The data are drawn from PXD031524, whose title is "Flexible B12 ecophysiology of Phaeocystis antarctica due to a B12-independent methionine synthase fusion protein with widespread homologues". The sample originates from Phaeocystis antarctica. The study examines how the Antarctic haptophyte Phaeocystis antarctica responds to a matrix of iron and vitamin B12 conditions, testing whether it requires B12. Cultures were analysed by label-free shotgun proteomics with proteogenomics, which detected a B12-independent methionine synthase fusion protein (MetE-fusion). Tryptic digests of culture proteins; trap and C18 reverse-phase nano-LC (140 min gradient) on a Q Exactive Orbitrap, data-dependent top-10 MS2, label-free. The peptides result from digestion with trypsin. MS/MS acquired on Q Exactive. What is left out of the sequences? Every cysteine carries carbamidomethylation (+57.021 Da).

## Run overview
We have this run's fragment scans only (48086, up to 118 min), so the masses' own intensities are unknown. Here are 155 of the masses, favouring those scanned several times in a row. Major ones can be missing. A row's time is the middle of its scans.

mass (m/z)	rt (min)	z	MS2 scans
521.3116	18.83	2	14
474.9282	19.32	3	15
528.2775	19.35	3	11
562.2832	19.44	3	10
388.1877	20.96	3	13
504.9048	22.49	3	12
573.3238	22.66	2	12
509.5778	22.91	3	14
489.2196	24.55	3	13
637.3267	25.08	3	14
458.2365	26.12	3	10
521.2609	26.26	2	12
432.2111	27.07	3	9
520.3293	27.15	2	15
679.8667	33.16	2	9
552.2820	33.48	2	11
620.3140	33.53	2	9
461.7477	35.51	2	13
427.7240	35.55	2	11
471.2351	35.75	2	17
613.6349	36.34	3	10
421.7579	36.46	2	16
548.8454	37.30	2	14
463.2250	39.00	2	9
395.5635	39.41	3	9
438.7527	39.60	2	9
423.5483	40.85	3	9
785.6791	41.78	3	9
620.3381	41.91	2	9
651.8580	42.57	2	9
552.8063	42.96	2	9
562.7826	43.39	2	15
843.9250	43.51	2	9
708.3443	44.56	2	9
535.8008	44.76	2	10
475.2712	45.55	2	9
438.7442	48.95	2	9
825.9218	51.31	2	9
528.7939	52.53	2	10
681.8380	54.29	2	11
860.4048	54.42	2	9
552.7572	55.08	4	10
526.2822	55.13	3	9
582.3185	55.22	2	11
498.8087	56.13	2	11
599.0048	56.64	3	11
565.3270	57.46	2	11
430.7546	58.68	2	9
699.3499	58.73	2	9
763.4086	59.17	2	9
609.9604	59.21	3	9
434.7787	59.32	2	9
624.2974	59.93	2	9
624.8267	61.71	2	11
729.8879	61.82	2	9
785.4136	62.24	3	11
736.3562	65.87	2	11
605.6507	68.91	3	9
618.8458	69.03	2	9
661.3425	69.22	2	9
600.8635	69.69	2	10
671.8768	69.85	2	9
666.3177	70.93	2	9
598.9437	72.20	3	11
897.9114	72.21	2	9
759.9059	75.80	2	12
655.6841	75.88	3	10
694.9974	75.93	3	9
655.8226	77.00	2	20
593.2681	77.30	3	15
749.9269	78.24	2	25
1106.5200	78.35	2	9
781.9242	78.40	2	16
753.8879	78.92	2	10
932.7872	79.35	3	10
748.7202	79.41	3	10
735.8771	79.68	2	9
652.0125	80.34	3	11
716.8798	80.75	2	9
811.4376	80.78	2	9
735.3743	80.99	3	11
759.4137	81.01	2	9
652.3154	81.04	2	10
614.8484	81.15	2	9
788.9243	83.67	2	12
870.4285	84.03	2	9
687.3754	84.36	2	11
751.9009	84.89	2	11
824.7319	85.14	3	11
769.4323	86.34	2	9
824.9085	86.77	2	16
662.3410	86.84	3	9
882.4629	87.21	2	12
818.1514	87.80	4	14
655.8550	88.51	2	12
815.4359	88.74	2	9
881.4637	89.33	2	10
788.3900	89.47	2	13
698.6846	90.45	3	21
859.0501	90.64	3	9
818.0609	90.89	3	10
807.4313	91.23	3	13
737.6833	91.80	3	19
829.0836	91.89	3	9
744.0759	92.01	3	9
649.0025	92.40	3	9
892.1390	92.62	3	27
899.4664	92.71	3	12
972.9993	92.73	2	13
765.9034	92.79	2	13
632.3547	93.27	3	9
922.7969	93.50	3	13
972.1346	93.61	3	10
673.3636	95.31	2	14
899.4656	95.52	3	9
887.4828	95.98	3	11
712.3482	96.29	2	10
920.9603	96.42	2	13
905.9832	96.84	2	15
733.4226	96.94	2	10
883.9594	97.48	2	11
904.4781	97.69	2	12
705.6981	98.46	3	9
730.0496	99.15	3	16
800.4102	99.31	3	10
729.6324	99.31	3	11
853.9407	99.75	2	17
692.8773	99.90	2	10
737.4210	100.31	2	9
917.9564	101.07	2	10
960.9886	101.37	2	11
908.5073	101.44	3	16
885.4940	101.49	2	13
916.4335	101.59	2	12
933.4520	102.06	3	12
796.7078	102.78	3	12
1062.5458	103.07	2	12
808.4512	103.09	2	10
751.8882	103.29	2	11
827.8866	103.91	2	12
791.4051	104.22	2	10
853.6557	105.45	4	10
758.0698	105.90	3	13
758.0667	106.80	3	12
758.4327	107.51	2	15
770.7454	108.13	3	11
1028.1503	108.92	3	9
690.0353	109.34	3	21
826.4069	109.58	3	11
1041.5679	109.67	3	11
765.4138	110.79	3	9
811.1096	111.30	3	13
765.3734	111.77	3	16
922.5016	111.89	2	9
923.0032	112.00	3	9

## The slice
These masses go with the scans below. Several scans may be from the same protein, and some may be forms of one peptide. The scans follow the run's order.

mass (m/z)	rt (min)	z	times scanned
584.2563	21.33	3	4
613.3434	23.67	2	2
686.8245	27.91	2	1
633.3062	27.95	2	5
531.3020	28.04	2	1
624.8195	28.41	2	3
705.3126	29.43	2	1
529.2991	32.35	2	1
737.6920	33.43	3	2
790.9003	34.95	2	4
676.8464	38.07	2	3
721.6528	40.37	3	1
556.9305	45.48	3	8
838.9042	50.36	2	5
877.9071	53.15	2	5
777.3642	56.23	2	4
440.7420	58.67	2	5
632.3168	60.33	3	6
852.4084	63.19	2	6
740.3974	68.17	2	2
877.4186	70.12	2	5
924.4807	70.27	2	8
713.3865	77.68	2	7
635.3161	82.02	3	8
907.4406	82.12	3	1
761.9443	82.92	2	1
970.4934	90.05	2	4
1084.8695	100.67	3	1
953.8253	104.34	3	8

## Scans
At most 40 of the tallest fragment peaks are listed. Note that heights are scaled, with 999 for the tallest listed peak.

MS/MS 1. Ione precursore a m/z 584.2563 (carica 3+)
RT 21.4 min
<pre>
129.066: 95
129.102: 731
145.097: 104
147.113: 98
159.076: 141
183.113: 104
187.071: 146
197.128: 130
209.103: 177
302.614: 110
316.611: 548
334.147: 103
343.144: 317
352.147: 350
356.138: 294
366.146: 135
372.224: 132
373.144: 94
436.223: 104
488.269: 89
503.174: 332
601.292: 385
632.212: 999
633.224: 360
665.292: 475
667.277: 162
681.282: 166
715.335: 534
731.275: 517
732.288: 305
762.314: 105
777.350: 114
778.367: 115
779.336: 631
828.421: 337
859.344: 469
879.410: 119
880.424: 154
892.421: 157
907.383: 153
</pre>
Fragment assignments: 129.102 [y1-H2O], 145.097 [y3++], 147.113 [y1], 209.103 [b2], 316.611 [b5++], 366.146 [b6++], 372.224 [y4-CH4SO], 436.223 [y4], 503.174 [b4], 601.292 [y7-CH4SO], 632.212 [b5], 665.292 [y7], 715.335 [y8-CH4SO], 731.275 [b6], 762.314 [y8-NH3], 779.336 [y8], 828.421 [y9-CH4SO], 859.344 [b7], 892.421 [y9]
Suggested sequence: AHM(diox)MEVQINGGDM(ox)AAK
Chance of being right: 45%
Other candidates: AHMM(diox)EVQINGGDM(ox)AAK, probability 40%

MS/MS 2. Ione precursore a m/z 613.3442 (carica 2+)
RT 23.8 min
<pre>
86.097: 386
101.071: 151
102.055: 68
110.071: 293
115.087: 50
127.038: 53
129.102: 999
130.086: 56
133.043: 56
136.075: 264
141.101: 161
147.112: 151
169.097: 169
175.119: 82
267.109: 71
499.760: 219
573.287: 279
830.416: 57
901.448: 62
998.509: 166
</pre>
Fragment assignments: 102.055 [imm(E)], 129.102 [y1-H2O], 130.086 [y1-NH3], 147.112 [y1], 499.760 [y10++], 573.287 [y5], 830.416 [y8], 901.448 [y9], 998.509 [y10]
Suggested sequence: KVPAASVPEAEK
Chance of being right: 90%

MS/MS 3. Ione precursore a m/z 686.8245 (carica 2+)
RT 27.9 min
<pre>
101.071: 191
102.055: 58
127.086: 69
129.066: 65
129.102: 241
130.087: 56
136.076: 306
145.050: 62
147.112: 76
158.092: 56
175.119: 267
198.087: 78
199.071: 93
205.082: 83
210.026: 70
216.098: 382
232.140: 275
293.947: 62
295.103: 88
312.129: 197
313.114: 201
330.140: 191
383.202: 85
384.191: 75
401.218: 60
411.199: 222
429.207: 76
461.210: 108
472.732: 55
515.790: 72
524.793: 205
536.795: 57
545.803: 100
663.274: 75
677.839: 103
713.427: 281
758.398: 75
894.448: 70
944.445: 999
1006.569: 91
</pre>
Fragment assignments: 101.071 [a1], 158.092 [y1-NH3], 175.119 [y1], 198.087 [b2-H2O], 199.071 [b2-NH3], 216.098 [b2], 232.140 [y2], 312.129 [b3-H2O], 313.114 [b3-NH3], 330.140 [b3], 411.199 [b4-H2O], 429.207 [b4], 461.210 [y4], 472.732 [y9++], 663.274 [y6], 944.445 [y9]
Suggested sequence: QSNVPALSDNDGR
Chance of being right: 99%

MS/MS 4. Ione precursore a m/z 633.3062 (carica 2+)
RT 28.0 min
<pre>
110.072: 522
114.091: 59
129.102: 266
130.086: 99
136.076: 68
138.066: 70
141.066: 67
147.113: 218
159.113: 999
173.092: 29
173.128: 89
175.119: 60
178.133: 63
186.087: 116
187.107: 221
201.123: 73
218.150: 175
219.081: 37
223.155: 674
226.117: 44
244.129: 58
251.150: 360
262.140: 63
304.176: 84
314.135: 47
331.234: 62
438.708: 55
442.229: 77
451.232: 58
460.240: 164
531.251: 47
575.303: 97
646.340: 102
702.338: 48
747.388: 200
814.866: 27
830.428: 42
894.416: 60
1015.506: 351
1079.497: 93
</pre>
Fragment assignments: none made
Suggested sequence: unidentified

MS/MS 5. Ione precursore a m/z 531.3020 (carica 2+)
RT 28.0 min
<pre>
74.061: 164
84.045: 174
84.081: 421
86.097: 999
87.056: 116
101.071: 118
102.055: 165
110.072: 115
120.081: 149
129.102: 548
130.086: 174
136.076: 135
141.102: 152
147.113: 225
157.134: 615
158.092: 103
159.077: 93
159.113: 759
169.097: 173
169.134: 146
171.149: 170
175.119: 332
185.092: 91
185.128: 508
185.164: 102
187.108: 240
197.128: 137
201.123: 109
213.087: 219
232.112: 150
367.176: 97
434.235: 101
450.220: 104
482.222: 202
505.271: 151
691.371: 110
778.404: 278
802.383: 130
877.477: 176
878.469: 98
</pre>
Fragment assignments: 74.061 [imm(T)], 86.097 [imm(L/I)], 157.134 [a2], 158.092 [y1-NH3], 175.119 [y1], 185.128 [b2], 434.235 [y4], 505.271 [y5], 691.371 [y7], 778.404 [y8], 877.477 [y9]
Suggested sequence: AIVSSVAGTTR
Chance of being right: 99%

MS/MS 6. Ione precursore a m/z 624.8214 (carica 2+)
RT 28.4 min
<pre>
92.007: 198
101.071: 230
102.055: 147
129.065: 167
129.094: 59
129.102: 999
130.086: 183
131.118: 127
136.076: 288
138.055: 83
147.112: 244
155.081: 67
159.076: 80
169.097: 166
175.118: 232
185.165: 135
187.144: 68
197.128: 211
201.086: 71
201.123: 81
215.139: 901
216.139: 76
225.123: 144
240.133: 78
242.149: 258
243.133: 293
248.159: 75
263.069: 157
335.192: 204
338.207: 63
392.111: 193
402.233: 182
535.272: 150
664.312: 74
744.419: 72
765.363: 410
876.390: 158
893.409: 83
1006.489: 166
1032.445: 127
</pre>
Fragment assignments: 101.071 [imm(Q)], 102.055 [a1], 129.102 [y1-H2O], 130.086 [y1-NH3], 147.112 [y1], 201.086 [internal EA], 215.139 [a2], 225.123 [b2-H2O], 242.149 [internal LQ], 243.133 [b2], 248.159 [y2], 335.192 [y3], 338.207 [b3-H2O], 535.272 [y5], 664.312 [y6], 765.363 [y7], 876.390 [y8-NH3], 893.409 [y8], 1006.489 [y9]
Suggested sequence: EILQTEAESTK
Chance of being right: 99%

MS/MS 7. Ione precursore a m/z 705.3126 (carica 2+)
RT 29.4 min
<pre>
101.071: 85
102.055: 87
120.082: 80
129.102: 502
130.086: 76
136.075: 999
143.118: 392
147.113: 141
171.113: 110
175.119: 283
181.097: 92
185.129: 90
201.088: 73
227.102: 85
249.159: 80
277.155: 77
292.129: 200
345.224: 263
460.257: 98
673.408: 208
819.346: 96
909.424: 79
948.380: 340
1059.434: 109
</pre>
Fragment assignments: 101.071 [imm(Q)], 102.055 [imm(E)], 136.075 [imm(Y)], 143.118 [a2], 171.113 [b2], 175.119 [y1], 292.129 [internal YQ], 345.224 [y3], 819.346 [y7]
Suggested sequence: AVYQEEDDDGIR
Chance of being right: 98%

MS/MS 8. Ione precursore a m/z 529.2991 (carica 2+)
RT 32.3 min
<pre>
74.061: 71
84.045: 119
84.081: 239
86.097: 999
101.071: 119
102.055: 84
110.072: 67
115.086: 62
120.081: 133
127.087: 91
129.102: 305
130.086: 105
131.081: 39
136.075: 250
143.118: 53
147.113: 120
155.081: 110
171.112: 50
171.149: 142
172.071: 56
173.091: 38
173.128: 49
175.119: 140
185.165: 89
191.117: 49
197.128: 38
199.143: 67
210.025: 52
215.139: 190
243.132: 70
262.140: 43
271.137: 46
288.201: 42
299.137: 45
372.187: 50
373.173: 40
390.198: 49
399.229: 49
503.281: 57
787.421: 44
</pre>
Fragment assignments: 84.045 [imm(E-H2O)], 84.081 [imm(K-NH3)], 86.097 [imm(L/I)], 101.071 [imm(Q)], 102.055 [imm(E)], 129.102 [y1-H2O], 130.086 [y1-NH3], 147.113 [y1], 215.139 [a2], 243.132 [b2], 262.140 [y2], 372.187 [y3-H2O], 373.173 [y3-NH3], 390.198 [y3], 399.229 [y7-H2O++], 503.281 [y4]
Suggested sequence: LEQALIQDK
Chance of being right: 99%

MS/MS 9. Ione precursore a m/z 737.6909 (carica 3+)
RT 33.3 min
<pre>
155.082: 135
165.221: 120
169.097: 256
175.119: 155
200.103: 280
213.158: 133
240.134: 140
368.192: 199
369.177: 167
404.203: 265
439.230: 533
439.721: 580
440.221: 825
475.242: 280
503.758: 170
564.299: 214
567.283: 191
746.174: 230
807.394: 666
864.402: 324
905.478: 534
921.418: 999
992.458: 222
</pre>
Fragment assignments: 169.097 [internal AP], 200.103 [b3], 240.134 [internal AAP], 368.192 [b5], 369.177 [internal PAAE], 404.203 [y9++], 439.230 [b6], 564.299 [y6], 567.283 [b8], 807.394 [y9], 864.402 [y10], 921.418 [y11], 992.458 [y12]
Suggested sequence: GAAPAAGAAPAAEAAAAGGGGETASSAK
Chance of being right: 90%

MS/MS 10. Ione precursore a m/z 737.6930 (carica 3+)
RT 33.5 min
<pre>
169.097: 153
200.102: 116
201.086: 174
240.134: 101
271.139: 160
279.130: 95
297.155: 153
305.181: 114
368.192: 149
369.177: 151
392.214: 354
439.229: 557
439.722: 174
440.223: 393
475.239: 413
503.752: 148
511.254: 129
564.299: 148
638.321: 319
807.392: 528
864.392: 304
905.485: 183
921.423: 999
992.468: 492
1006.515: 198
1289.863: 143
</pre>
Same precursor as scan 9 and at about the same time. Shared peaks include scan 9's b3, b5, b6, y6, y9, y11 and y12.
Fragment assignments: 169.097 [internal AP], 200.102 [b3], 201.086 [internal AE], 240.134 [internal AAP], 271.139 [internal AAGA], 297.155 [b4], 305.181 [y3], 368.192 [b5], 369.177 [internal PAAE], 392.214 [y4], 439.229 [b6], 564.299 [y6], 638.321 [b9], 807.392 [y9], 921.423 [y11], 992.468 [y12]
Suggested sequence: GAAPAAGAAPAAEAAAAGGGGETASSAK
Chance of being right: 90%

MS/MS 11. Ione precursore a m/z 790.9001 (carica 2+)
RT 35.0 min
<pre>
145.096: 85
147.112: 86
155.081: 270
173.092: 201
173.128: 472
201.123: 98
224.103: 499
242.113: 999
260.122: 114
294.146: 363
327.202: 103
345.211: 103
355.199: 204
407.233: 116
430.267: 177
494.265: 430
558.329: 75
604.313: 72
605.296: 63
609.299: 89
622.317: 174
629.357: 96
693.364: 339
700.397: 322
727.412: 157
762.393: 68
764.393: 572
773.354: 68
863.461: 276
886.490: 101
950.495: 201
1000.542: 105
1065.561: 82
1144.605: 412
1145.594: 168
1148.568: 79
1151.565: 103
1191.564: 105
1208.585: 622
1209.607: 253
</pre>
Fragment assignments: 145.096 [a2], 147.112 [y1], 155.081 [b2-H2O], 173.092 [b2], 173.128 [internal SI-CO], 201.123 [internal SI], 242.113 [b3-H2O], 260.122 [b3], 294.146 [y2], 355.199 [b4-H2O], 407.233 [y3], 430.267 [y4-CH4SO], 494.265 [y4], 604.313 [y5-H2O], 605.296 [y5-NH3], 622.317 [y5], 629.357 [y6-CH4SO], 693.364 [y6], 700.397 [y7-CH4SO], 764.393 [y7], 863.461 [y8], 886.490 [y9-CH4SO], 950.495 [y9], 1000.542 [y10-CH4SO], 1151.565 [y11], 1191.564 [y12-NH3], 1208.585 [y12]
Suggested sequence: ATSIGSNSVAAQSLM(ox)K
Chance of being right: 99%

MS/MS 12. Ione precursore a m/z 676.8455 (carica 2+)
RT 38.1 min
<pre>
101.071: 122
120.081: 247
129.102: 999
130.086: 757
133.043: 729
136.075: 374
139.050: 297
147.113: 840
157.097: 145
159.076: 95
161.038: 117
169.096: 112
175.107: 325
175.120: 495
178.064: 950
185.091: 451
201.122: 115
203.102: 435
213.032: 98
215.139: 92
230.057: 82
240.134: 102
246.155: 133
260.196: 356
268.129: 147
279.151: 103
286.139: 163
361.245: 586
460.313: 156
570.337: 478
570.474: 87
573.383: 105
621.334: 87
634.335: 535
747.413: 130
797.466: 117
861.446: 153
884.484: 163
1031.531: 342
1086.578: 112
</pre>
Fragment assignments: 175.107 [a2], 175.120 [y1], 185.091 [b2-H2O], 203.102 [b2], 246.155 [y2], 286.139 [b3-H2O], 570.337 [y6-CH4SO], 634.335 [y6], 747.413 [y7], 797.466 [y8-CH4SO], 861.446 [y8], 1031.531 [y10-H2O]
Suggested sequence: TTTTSNLGM(ox)ALAR
Chance of being right: 99%

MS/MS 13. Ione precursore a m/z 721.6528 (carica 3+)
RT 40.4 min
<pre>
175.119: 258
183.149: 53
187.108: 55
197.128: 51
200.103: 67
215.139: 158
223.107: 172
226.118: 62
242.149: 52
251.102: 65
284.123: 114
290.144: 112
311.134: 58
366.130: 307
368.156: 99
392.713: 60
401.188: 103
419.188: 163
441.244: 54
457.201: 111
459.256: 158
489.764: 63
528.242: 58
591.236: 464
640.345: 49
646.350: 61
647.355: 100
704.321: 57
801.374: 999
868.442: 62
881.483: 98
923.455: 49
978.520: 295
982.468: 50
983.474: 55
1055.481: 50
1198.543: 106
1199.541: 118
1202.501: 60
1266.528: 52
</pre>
Fragment assignments: 175.119 [y1], 200.103 [internal AQ], 242.149 [internal AAV], 290.144 [y2], 368.156 [b5-H2O], 401.188 [y7++], 419.188 [y3], 457.201 [b6], 528.242 [b7], 591.236 [y5], 704.321 [y6], 801.374 [y7], 1055.481 [y10-CH4SO], 1202.501 [y11-CH4SO]
Suggested sequence: GAEGAAAAVAQM(ox)NGM(ox)PLGDEDR
Chance of being right: 90%

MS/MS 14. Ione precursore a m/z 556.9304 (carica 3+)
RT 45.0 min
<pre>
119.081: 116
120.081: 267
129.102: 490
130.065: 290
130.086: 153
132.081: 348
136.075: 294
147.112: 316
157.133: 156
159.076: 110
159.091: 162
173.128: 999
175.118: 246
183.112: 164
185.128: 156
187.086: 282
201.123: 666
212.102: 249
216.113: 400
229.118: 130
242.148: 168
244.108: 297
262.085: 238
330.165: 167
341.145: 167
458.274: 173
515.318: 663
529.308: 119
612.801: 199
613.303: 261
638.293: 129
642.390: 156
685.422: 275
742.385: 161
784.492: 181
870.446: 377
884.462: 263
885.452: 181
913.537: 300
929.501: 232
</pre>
Fragment assignments: 120.081 [imm(F)], 129.102 [y1-H2O], 130.086 [y1-NH3], 147.112 [y1], 159.091 [imm(W)], 216.113 [a2], 244.108 [b2], 612.801 [y10++], 613.303 [y10++ iso1], 884.462 [y7]
Suggested sequence: GWSNPNEPEHVFQK
Chance of being right: 90%

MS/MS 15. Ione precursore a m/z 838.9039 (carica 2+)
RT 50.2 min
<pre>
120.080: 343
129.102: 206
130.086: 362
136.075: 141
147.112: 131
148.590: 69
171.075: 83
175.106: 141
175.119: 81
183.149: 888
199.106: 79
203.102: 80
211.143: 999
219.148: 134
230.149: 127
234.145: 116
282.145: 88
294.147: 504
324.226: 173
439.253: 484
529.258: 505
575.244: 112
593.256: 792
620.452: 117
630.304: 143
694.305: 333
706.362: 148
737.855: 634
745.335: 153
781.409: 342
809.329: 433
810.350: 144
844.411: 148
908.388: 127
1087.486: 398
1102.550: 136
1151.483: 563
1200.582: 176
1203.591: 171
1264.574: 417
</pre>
Fragment assignments: 129.102 [y1-H2O], 130.086 [y1-NH3], 147.112 [y1], 175.106 [a2], 183.149 [internal PL-CO], 199.106 [internal TP], 203.102 [b2], 211.143 [internal PL], 230.149 [y2-CH4SO], 282.145 [b3-H2O], 294.147 [y2], 324.226 [internal PLL], 439.253 [internal PLLD], 529.258 [y5-CH4SO], 575.244 [y5-H2O], 593.256 [y5], 630.304 [y6-CH4SO], 694.305 [y6], 737.855 [y13++], 745.335 [y7-CH4SO], 809.329 [y7], 1087.486 [y10-CH4SO], 1151.483 [y10], 1264.574 [y11]
Suggested sequence: TTPLLDQVDTPSDM(ox)K
Chance of being right: 99%

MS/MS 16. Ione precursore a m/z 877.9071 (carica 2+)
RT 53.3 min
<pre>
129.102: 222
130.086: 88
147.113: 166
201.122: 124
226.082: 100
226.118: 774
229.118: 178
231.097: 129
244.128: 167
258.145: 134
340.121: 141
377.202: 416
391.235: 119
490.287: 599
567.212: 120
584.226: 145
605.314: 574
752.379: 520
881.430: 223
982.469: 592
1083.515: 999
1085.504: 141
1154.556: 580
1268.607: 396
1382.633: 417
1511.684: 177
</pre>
Fragment assignments: 129.102 [y1-H2O], 130.086 [y1-NH3], 147.113 [y1], 201.122 [internal VE-CO], 226.118 [b3-H2O], 229.118 [internal VE], 231.097 [internal TE], 244.128 [b3], 258.145 [y2-H2O], 377.202 [y3], 490.287 [y4], 584.226 [b6-NH3], 605.314 [y5], 752.379 [y6], 881.430 [y7], 982.469 [y8], 1083.515 [y9], 1154.556 [y10], 1268.607 [y11], 1382.633 [y12], 1511.684 [y13]
Suggested sequence: GSVENNATTEFDLTEK
Chance of being right: 99%

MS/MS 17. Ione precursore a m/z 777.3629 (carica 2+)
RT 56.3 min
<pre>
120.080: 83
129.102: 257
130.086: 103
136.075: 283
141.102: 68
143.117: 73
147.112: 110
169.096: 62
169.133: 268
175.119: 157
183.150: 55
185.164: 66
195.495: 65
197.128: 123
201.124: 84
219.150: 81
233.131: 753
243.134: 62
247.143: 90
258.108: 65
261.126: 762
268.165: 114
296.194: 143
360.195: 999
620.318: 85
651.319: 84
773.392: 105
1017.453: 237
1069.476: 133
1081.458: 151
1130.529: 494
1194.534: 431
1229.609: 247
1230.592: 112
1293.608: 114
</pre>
Fragment assignments: 175.119 [y1], 197.128 [b2-CH4SO], 201.124 [internal LS], 233.131 [a2], 261.126 [b2], 360.195 [b3], 651.319 [y5], 1017.453 [y9-CH4SO], 1081.458 [y9], 1130.529 [y10-CH4SO], 1194.534 [y10], 1229.609 [y11-CH4SO], 1293.608 [y11]
Suggested sequence: M(ox)LVIDEADEM(ox)LSR
Chance of being right: 90%

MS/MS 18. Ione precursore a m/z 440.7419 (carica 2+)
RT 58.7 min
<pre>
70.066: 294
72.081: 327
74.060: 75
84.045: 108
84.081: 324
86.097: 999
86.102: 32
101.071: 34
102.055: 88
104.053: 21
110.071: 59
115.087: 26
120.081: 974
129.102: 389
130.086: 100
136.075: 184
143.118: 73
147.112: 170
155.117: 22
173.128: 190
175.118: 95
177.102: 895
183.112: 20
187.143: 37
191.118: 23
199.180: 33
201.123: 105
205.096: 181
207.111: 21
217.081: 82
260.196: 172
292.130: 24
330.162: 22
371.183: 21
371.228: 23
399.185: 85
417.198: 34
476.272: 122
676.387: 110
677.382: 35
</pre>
Fragment assignments: 84.045 [imm(E-H2O)], 84.081 [imm(K-NH3)], 86.097 [imm(L/I)], 102.055 [imm(E)], 120.081 [imm(F)], 129.102 [y1-H2O], 130.086 [y1-NH3], 147.112 [y1], 173.128 [internal SI-CO], 177.102 [a2], 183.112 [internal SI-H2O], 201.123 [internal SI], 205.096 [b2], 217.081 [internal SE], 260.196 [y2], 292.130 [b3], 371.228 [y3-H2O], 417.198 [internal SISE], 476.272 [y4], 676.387 [y6]
Suggested sequence: GFSISELK
Chance of being right: 95%

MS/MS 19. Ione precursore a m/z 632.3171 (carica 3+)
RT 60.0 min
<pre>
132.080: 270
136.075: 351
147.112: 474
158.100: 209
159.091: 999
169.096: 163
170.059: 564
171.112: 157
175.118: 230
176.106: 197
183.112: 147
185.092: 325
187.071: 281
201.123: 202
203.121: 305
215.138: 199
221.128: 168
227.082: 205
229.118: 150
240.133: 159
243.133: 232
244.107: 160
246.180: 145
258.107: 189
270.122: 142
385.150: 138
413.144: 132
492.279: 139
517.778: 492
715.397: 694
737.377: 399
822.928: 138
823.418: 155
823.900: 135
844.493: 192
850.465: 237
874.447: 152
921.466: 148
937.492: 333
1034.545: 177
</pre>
Fragment assignments: 147.112 [y1], 159.091 [imm(W)], 201.123 [y4-NH3++], 244.107 [b2], 246.180 [y2], 715.397 [y7]
Suggested sequence: WGADQSFM(ox)LKPAETAVK
Chance of being right: 90%

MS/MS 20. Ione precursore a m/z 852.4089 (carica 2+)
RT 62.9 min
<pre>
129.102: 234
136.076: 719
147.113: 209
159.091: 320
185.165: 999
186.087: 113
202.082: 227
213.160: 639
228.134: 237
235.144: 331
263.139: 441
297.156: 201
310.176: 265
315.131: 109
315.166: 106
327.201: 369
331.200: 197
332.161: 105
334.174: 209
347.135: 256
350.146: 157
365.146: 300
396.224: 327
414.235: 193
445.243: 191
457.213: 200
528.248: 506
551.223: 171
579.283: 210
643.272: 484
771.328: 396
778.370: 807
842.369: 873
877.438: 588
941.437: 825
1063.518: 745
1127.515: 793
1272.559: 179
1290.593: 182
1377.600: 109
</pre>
Fragment assignments: 129.102 [y1-H2O], 136.076 [imm(Y)], 147.113 [y1], 159.091 [imm(W)], 185.165 [a2], 202.082 [internal NS], 213.160 [b2], 228.134 [internal LN], 297.156 [internal LNS-H2O], 310.176 [y2], 315.131 [internal AQD], 315.166 [internal LNS], 327.201 [b3], 347.135 [internal NSY-H2O], 365.146 [internal NSY], 396.224 [b4-H2O], 414.235 [b4], 457.213 [y3], 528.248 [y4], 551.223 [internal NSYW], 643.272 [y5], 771.328 [y6], 778.370 [y7-CH4SO], 842.369 [y7], 877.438 [y8-CH4SO], 941.437 [y8], 1063.518 [y9-CH4SO], 1127.515 [y9], 1272.559 [y10-H2O], 1290.593 [y10], 1377.600 [y11]
Suggested sequence: VLNSYWVAQDAM(ox)YK
Chance of being right: 99%

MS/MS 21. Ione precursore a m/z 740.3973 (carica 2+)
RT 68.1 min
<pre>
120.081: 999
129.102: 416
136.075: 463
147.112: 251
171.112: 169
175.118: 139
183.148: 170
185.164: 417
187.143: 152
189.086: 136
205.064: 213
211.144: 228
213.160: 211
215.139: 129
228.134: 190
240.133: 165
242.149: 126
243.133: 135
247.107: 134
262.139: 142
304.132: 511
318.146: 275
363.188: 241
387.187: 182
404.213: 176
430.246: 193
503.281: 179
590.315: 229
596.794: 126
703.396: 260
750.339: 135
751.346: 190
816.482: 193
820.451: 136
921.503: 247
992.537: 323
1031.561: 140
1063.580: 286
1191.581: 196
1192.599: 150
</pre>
Fragment assignments: 120.081 [imm(F)], 129.102 [a2], 147.112 [y1], 240.133 [b3-CH4SO], 304.132 [b3], 318.146 [internal GM(ox)L], 387.187 [y3-NH3], 404.213 [y3], 503.281 [y4], 820.451 [y7], 921.503 [y8], 992.537 [y9], 1063.580 [y10]
Suggested sequence: VGM(ox)LAATGFLVQEK
Chance of being right: 99%
Likely co-fragmented peptide: STFNNTIINITDK, charge 2, m/z 740.88; its peaks: 189.086 [b2], 262.139 [y2], 363.188 [y3], 590.315 [y5], 703.396 [y6], 816.482 [y7]

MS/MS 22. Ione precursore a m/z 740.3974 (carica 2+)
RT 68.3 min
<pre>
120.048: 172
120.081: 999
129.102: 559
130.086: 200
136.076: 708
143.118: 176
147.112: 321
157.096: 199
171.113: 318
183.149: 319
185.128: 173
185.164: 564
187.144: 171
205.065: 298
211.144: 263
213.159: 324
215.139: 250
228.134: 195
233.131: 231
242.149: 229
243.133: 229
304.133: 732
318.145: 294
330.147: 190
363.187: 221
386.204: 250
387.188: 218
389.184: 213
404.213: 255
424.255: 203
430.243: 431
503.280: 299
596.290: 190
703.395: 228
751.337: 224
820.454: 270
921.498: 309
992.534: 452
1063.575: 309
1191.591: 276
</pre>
Same precursor as scan 21 and at about the same time. Recurring here: scan 21's b3, y1, y3, y4, y7, y8, y9 and y10.
Fragment assignments: 120.081 [imm(F)], 129.102 [a2], 130.086 [y1-NH3], 147.112 [y1], 157.096 [b2], 185.128 [internal LA], 185.164 [internal LV-CO], 205.065 [internal GM(ox)], 213.159 [internal LV], 228.134 [internal VQ], 304.133 [b3], 318.145 [internal GM(ox)L], 386.204 [y3-H2O], 387.188 [y3-NH3], 389.184 [internal GM(ox)LA], 404.213 [y3], 424.255 [b5-CH4SO], 503.280 [y4], 820.454 [y7], 921.498 [y8], 992.534 [y9], 1063.575 [y10]
Suggested sequence: VGM(ox)LAATGFLVQEK
Chance of being right: 99%

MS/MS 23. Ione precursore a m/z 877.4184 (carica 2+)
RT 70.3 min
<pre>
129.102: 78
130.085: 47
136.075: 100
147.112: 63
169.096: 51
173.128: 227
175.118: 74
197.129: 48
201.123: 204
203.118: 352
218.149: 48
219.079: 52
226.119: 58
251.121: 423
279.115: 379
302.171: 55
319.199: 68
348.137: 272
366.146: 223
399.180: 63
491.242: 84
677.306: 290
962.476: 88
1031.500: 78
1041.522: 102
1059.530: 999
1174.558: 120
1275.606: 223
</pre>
Fragment assignments: 129.102 [y1-H2O], 130.085 [y1-NH3], 147.112 [y1], 169.096 [internal PA], 201.123 [y2-NH3], 218.149 [y2], 219.079 [internal MS], 251.121 [a2], 279.115 [b2], 302.171 [y3-NH3], 319.199 [y3], 348.137 [b3-H2O], 366.146 [b3], 491.242 [y5], 677.306 [y7], 962.476 [y10], 1041.522 [y11-H2O], 1059.530 [y11], 1174.558 [y12], 1275.606 [y13]
Suggested sequence: FMSLTDPATLGEGDTAK
Chance of being right: 99%

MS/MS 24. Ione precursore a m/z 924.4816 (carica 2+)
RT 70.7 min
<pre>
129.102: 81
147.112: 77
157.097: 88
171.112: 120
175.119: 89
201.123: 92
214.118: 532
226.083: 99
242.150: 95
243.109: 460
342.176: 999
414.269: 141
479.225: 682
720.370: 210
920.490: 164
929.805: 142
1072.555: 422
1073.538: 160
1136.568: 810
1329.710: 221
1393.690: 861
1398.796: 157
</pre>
Fragment assignments: 129.102 [y1-H2O], 147.112 [y1], 171.112 [internal IG], 201.123 [y2-NH3], 214.118 [b2], 242.150 [internal QI], 243.109 [internal NQ], 342.176 [b3], 479.225 [y4], 720.370 [y7], 920.490 [y9], 1072.555 [y11-CH4SO], 1136.568 [y11], 1393.690 [y14]
Suggested sequence: VNQIGSISESIAAVNM(ox)AK
Chance of being right: 90%

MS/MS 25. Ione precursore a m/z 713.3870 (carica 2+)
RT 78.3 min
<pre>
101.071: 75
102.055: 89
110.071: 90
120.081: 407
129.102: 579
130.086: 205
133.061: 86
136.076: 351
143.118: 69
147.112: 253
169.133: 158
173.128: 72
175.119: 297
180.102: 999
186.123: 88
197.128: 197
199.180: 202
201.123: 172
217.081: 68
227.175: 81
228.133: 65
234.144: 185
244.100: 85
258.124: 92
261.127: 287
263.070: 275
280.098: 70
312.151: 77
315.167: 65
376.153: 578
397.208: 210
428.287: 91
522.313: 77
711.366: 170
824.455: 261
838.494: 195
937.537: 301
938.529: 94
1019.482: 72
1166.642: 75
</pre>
Fragment assignments: 129.102 [y1-H2O], 130.086 [y1-NH3], 136.076 [imm(Y)], 147.112 [y1], 197.128 [b2-CH4SO], 234.144 [y2], 261.127 [b2], 315.167 [internal INS], 376.153 [b3], 397.208 [y3], 711.366 [y6], 824.455 [y7], 937.537 [y8]
Suggested sequence: LM(ox)DIIINSLYSK
Chance of being right: 99%

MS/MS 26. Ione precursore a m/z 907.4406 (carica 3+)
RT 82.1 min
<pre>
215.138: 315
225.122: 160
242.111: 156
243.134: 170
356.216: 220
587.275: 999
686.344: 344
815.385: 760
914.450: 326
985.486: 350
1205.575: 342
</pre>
Fragment assignments: 215.138 [a2], 225.122 [b2-H2O], 243.134 [b2], 356.216 [b3], 587.275 [y5], 686.344 [y6], 815.385 [y7], 914.450 [y8], 985.486 [y9], 1205.575 [y11]
Suggested sequence: ELLAESAADKNPFEGYAVEVPEGER
Chance of being right: 90%

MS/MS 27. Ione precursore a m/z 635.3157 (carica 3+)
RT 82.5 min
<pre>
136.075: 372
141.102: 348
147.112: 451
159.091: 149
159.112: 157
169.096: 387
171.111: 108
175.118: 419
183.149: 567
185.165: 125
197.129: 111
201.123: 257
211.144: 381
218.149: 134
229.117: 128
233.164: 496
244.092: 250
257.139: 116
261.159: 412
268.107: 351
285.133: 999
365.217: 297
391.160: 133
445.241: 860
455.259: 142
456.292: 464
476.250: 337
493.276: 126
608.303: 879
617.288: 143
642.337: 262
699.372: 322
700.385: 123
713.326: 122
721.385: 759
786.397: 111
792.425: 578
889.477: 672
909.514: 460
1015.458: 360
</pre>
Fragment assignments: 141.102 [internal PA-CO], 147.112 [y1], 169.096 [internal PA], 183.149 [internal PL-CO], 201.123 [y2-NH3], 211.144 [internal PL], 218.149 [y2], 229.117 [internal ID], 233.164 [internal LF-CO], 244.092 [internal DQ], 257.139 [a2], 261.159 [internal LF], 285.133 [b2], 365.217 [y3], 391.160 [internal DQF], 445.241 [y8++], 476.250 [y4-NH3], 493.276 [y4], 608.303 [y5], 617.288 [internal PLFSGD], 642.337 [b5], 721.385 [y6], 786.397 [b7], 792.425 [y7], 889.477 [y8], 1015.458 [b10]
Suggested sequence: FHPLFSGDGGPAIDQFAK
Chance of being right: 99%

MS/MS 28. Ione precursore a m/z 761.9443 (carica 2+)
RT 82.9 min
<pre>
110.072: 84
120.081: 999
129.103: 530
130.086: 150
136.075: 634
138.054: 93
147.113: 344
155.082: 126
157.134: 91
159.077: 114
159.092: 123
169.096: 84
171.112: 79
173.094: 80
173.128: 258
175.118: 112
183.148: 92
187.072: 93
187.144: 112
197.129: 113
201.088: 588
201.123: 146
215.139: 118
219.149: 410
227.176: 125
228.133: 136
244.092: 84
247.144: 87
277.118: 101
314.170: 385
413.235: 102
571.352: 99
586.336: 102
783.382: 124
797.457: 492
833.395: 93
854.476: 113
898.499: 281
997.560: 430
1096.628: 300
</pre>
Fragment assignments: 173.094 [a2], 175.118 [y1], 201.088 [b2], 314.170 [b3], 571.352 [y5], 797.457 [y7], 898.499 [y8], 997.560 [y9], 1096.628 [y10]
Suggested sequence: EALIVVTPEVPSIR
Chance of being right: 98%

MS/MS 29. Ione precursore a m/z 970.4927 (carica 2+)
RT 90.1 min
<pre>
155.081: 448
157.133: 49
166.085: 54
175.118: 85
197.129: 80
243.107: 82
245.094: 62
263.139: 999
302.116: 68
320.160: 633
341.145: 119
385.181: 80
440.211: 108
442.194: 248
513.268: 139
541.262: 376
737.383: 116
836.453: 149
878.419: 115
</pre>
Fragment assignments: 155.081 [internal GP], 166.085 [y1], 197.129 [internal VP], 243.107 [internal NQ], 263.139 [y2], 320.160 [y3], 341.145 [internal PDQ], 385.181 [internal AANQ], 440.211 [internal PDQV], 442.194 [b4], 513.268 [a5], 541.262 [b5], 737.383 [b7], 836.453 [b8]
Suggested sequence: TPDQVPVVSEAANQAIGPF
Chance of being right: 90%

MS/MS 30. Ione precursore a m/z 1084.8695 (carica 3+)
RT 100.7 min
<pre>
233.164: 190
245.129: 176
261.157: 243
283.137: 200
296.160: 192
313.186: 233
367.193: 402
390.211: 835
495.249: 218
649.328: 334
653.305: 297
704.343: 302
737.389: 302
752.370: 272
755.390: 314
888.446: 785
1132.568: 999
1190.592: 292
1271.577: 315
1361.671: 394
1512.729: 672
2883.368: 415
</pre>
Fragment assignments: none made
Suggested sequence: unidentified

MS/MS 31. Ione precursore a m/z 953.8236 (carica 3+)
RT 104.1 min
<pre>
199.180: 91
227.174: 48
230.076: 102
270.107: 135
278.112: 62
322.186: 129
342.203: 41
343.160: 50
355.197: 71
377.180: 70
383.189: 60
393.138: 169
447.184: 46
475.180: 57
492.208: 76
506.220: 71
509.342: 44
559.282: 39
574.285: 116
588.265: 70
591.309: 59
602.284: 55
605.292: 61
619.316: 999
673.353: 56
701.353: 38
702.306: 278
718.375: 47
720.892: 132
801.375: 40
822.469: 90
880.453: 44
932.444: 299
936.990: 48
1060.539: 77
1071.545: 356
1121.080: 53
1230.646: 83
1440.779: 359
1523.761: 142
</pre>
Fragment assignments: 199.180 [a2], 227.174 [b2], 230.076 [internal DN], 270.107 [internal PGD], 278.112 [internal NY], 322.186 [y2], 342.203 [b3], 343.160 [internal LDN], 377.180 [internal NYV], 383.189 [internal PGDI], 393.138 [internal DNY], 492.208 [internal DNYV], 506.220 [internal LDNY], 509.342 [internal PLGLK], 602.284 [b5-NH3], 701.353 [b6-NH3], 718.375 [b6], 720.892 [y13++], 880.453 [y16++], 932.444 [y8], 936.990 [y17++], 1060.539 [y9], 1071.545 [y20++], 1121.080 [b21++], 1230.646 [y11], 1440.779 [y13]
Suggested sequence: LLDNYVPGDIGFDPLGLKPTDPAEFR
Chance of being right: 90%

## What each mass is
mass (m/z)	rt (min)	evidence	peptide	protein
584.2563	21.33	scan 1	AHM(diox)MEVQINGGDM(ox)AAK (site uncertain)	Ribosomal protein L3 (A0A7S0NGC1)
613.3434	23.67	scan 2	KVPAASVPEAEK	peptidylprolyl isomerase (A0A7S0EE94)
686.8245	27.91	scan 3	QSNVPALSDNDGR	UTP-monosaccharide-1-phosphate uridylyltransferase (A0A7S0I373)
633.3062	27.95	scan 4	not assigned	-
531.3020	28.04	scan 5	AIVSSVAGTTR	GTPase Der (A0A7S0ER96)
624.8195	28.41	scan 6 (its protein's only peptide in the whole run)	EILQTEAESTK	Helicase C-terminal domain-containing protein (A0A7S0F2S2) (rests on one peptide)
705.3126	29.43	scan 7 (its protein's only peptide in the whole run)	AVYQEEDDDGIR	3-ketoacyl-CoA synthase (A0A7S0EUA9) (rests on one peptide)
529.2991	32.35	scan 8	LEQALIQDK	minD
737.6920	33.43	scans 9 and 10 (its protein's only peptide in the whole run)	GAAPAAGAAPAAEAAAAGGGGETASSAK	aspartate--tRNA ligase (A0A7S0E8K9) (rests on one peptide)
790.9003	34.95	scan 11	ATSIGSNSVAAQSLM(ox)K	Proteasome endopeptidase complex (A0A7S0EDV3)
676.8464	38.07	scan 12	TTTTSNLGM(ox)ALAR	minD
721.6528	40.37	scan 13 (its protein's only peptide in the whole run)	GAEGAAAAVAQM(ox)NGM(ox)PLGDEDR	RRM domain-containing protein (A0A7S0HUR2) (rests on one peptide)
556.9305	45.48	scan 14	GWSNPNEPEHVFQK	Chlorophyll a-b binding protein, chloroplastic (A0A7S0I2C9)
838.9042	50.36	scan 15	TTPLLDQVDTPSDM(ox)K	1-deoxy-D-xylulose-5-phosphate synthase (A0A7S0HD10)
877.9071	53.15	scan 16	GSVENNATTEFDLTEK	Ribosomal protein L3 (A0A7S0NGC1)
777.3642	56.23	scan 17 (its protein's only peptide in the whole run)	M(ox)LVIDEADEM(ox)LSR	RNA helicase (A0A7S0E1Y7) (rests on one peptide)
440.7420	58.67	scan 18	GFSISELK	1-deoxy-D-xylulose-5-phosphate synthase (A0A7S0HD10)
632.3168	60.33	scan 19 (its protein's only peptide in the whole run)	WGADQSFM(ox)LKPAETAVK	Biotin carboxylation domain-containing protein (A0A7S0E5T0) (rests on one peptide)
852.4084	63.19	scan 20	VLNSYWVAQDAM(ox)YK	Ribosomal protein L15 (A0A7S0HAE4)
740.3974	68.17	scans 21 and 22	VGM(ox)LAATGFLVQEK	a variant or close relative of Chlorophyll a-b binding protein, chloroplastic (A0A7S0I2C9)
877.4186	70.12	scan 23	FMSLTDPATLGEGDTAK	Histidine kinase/HSP90-like ATPase domain-containing protein (A0A7S0EG96)
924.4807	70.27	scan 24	VNQIGSISESIAAVNM(ox)AK	phosphopyruvate hydratase (A0A7S0HRZ2)
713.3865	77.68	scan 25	LM(ox)DIIINSLYSK	Histidine kinase/HSP90-like ATPase domain-containing protein (A0A7S0EG96)
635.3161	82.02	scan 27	FHPLFSGDGGPAIDQFAK	Chlorophyll a-b binding protein, chloroplastic (A0A7S0I2C9)
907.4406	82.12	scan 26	ELLAESAADKNPFEGYAVEVPEGER	UTP-monosaccharide-1-phosphate uridylyltransferase (A0A7S0I373)
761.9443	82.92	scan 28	EALIVVTPEVPSIR	minD
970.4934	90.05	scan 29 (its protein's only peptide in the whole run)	TPDQVPVVSEAANQAIGPF	Protein TIC 20 (A0A7S0I0B2) (rests on one peptide)
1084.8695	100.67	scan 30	not assigned	-
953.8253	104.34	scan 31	LLDNYVPGDIGFDPLGLKPTDPAEFR	Chlorophyll a-b binding protein, chloroplastic (A0A7S0I2C9)

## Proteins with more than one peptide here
- Scans 1 and 16: 2 peptides of Ribosomal protein L3 (PANT1444_LOCUS20510, A0A7S0NGC1). These scans cover residues 176-191 and 288-303 of its 389 residues.
- Scans 3 and 26: 2 peptides of UTP-monosaccharide-1-phosphate uridylyltransferase (PANT1444_LOCUS20004, A0A7S0I373). These scans cover residues 139-163 and 274-286 of its 685 residues.
- Scans 8, 12 and 28: 3 peptides of Putative septum site-determining protein MinD (minD, G9FIB2). These scans cover residues 17-29, 70-78 and 137-150 of its 273 residues.
- Scans 14, 21, 22, 27 and 31: 4 peptides of Chlorophyll a-b binding protein, chloroplastic (PANT1444_LOCUS19704, A0A7S0I2C9) or of its close relatives.
- Scans 15 and 18: 2 peptides of 1-deoxy-D-xylulose-5-phosphate synthase (PANT1444_LOCUS1843, A0A7S0HD10). These scans cover residues 50-72 of its 727 residues.
- Scans 23 and 25: 2 peptides of Histidine kinase/HSP90-like ATPase domain-containing protein (PANT1444_LOCUS7623, A0A7S0EG96). These scans cover residues 79-90 and 111-127 of its 187 residues.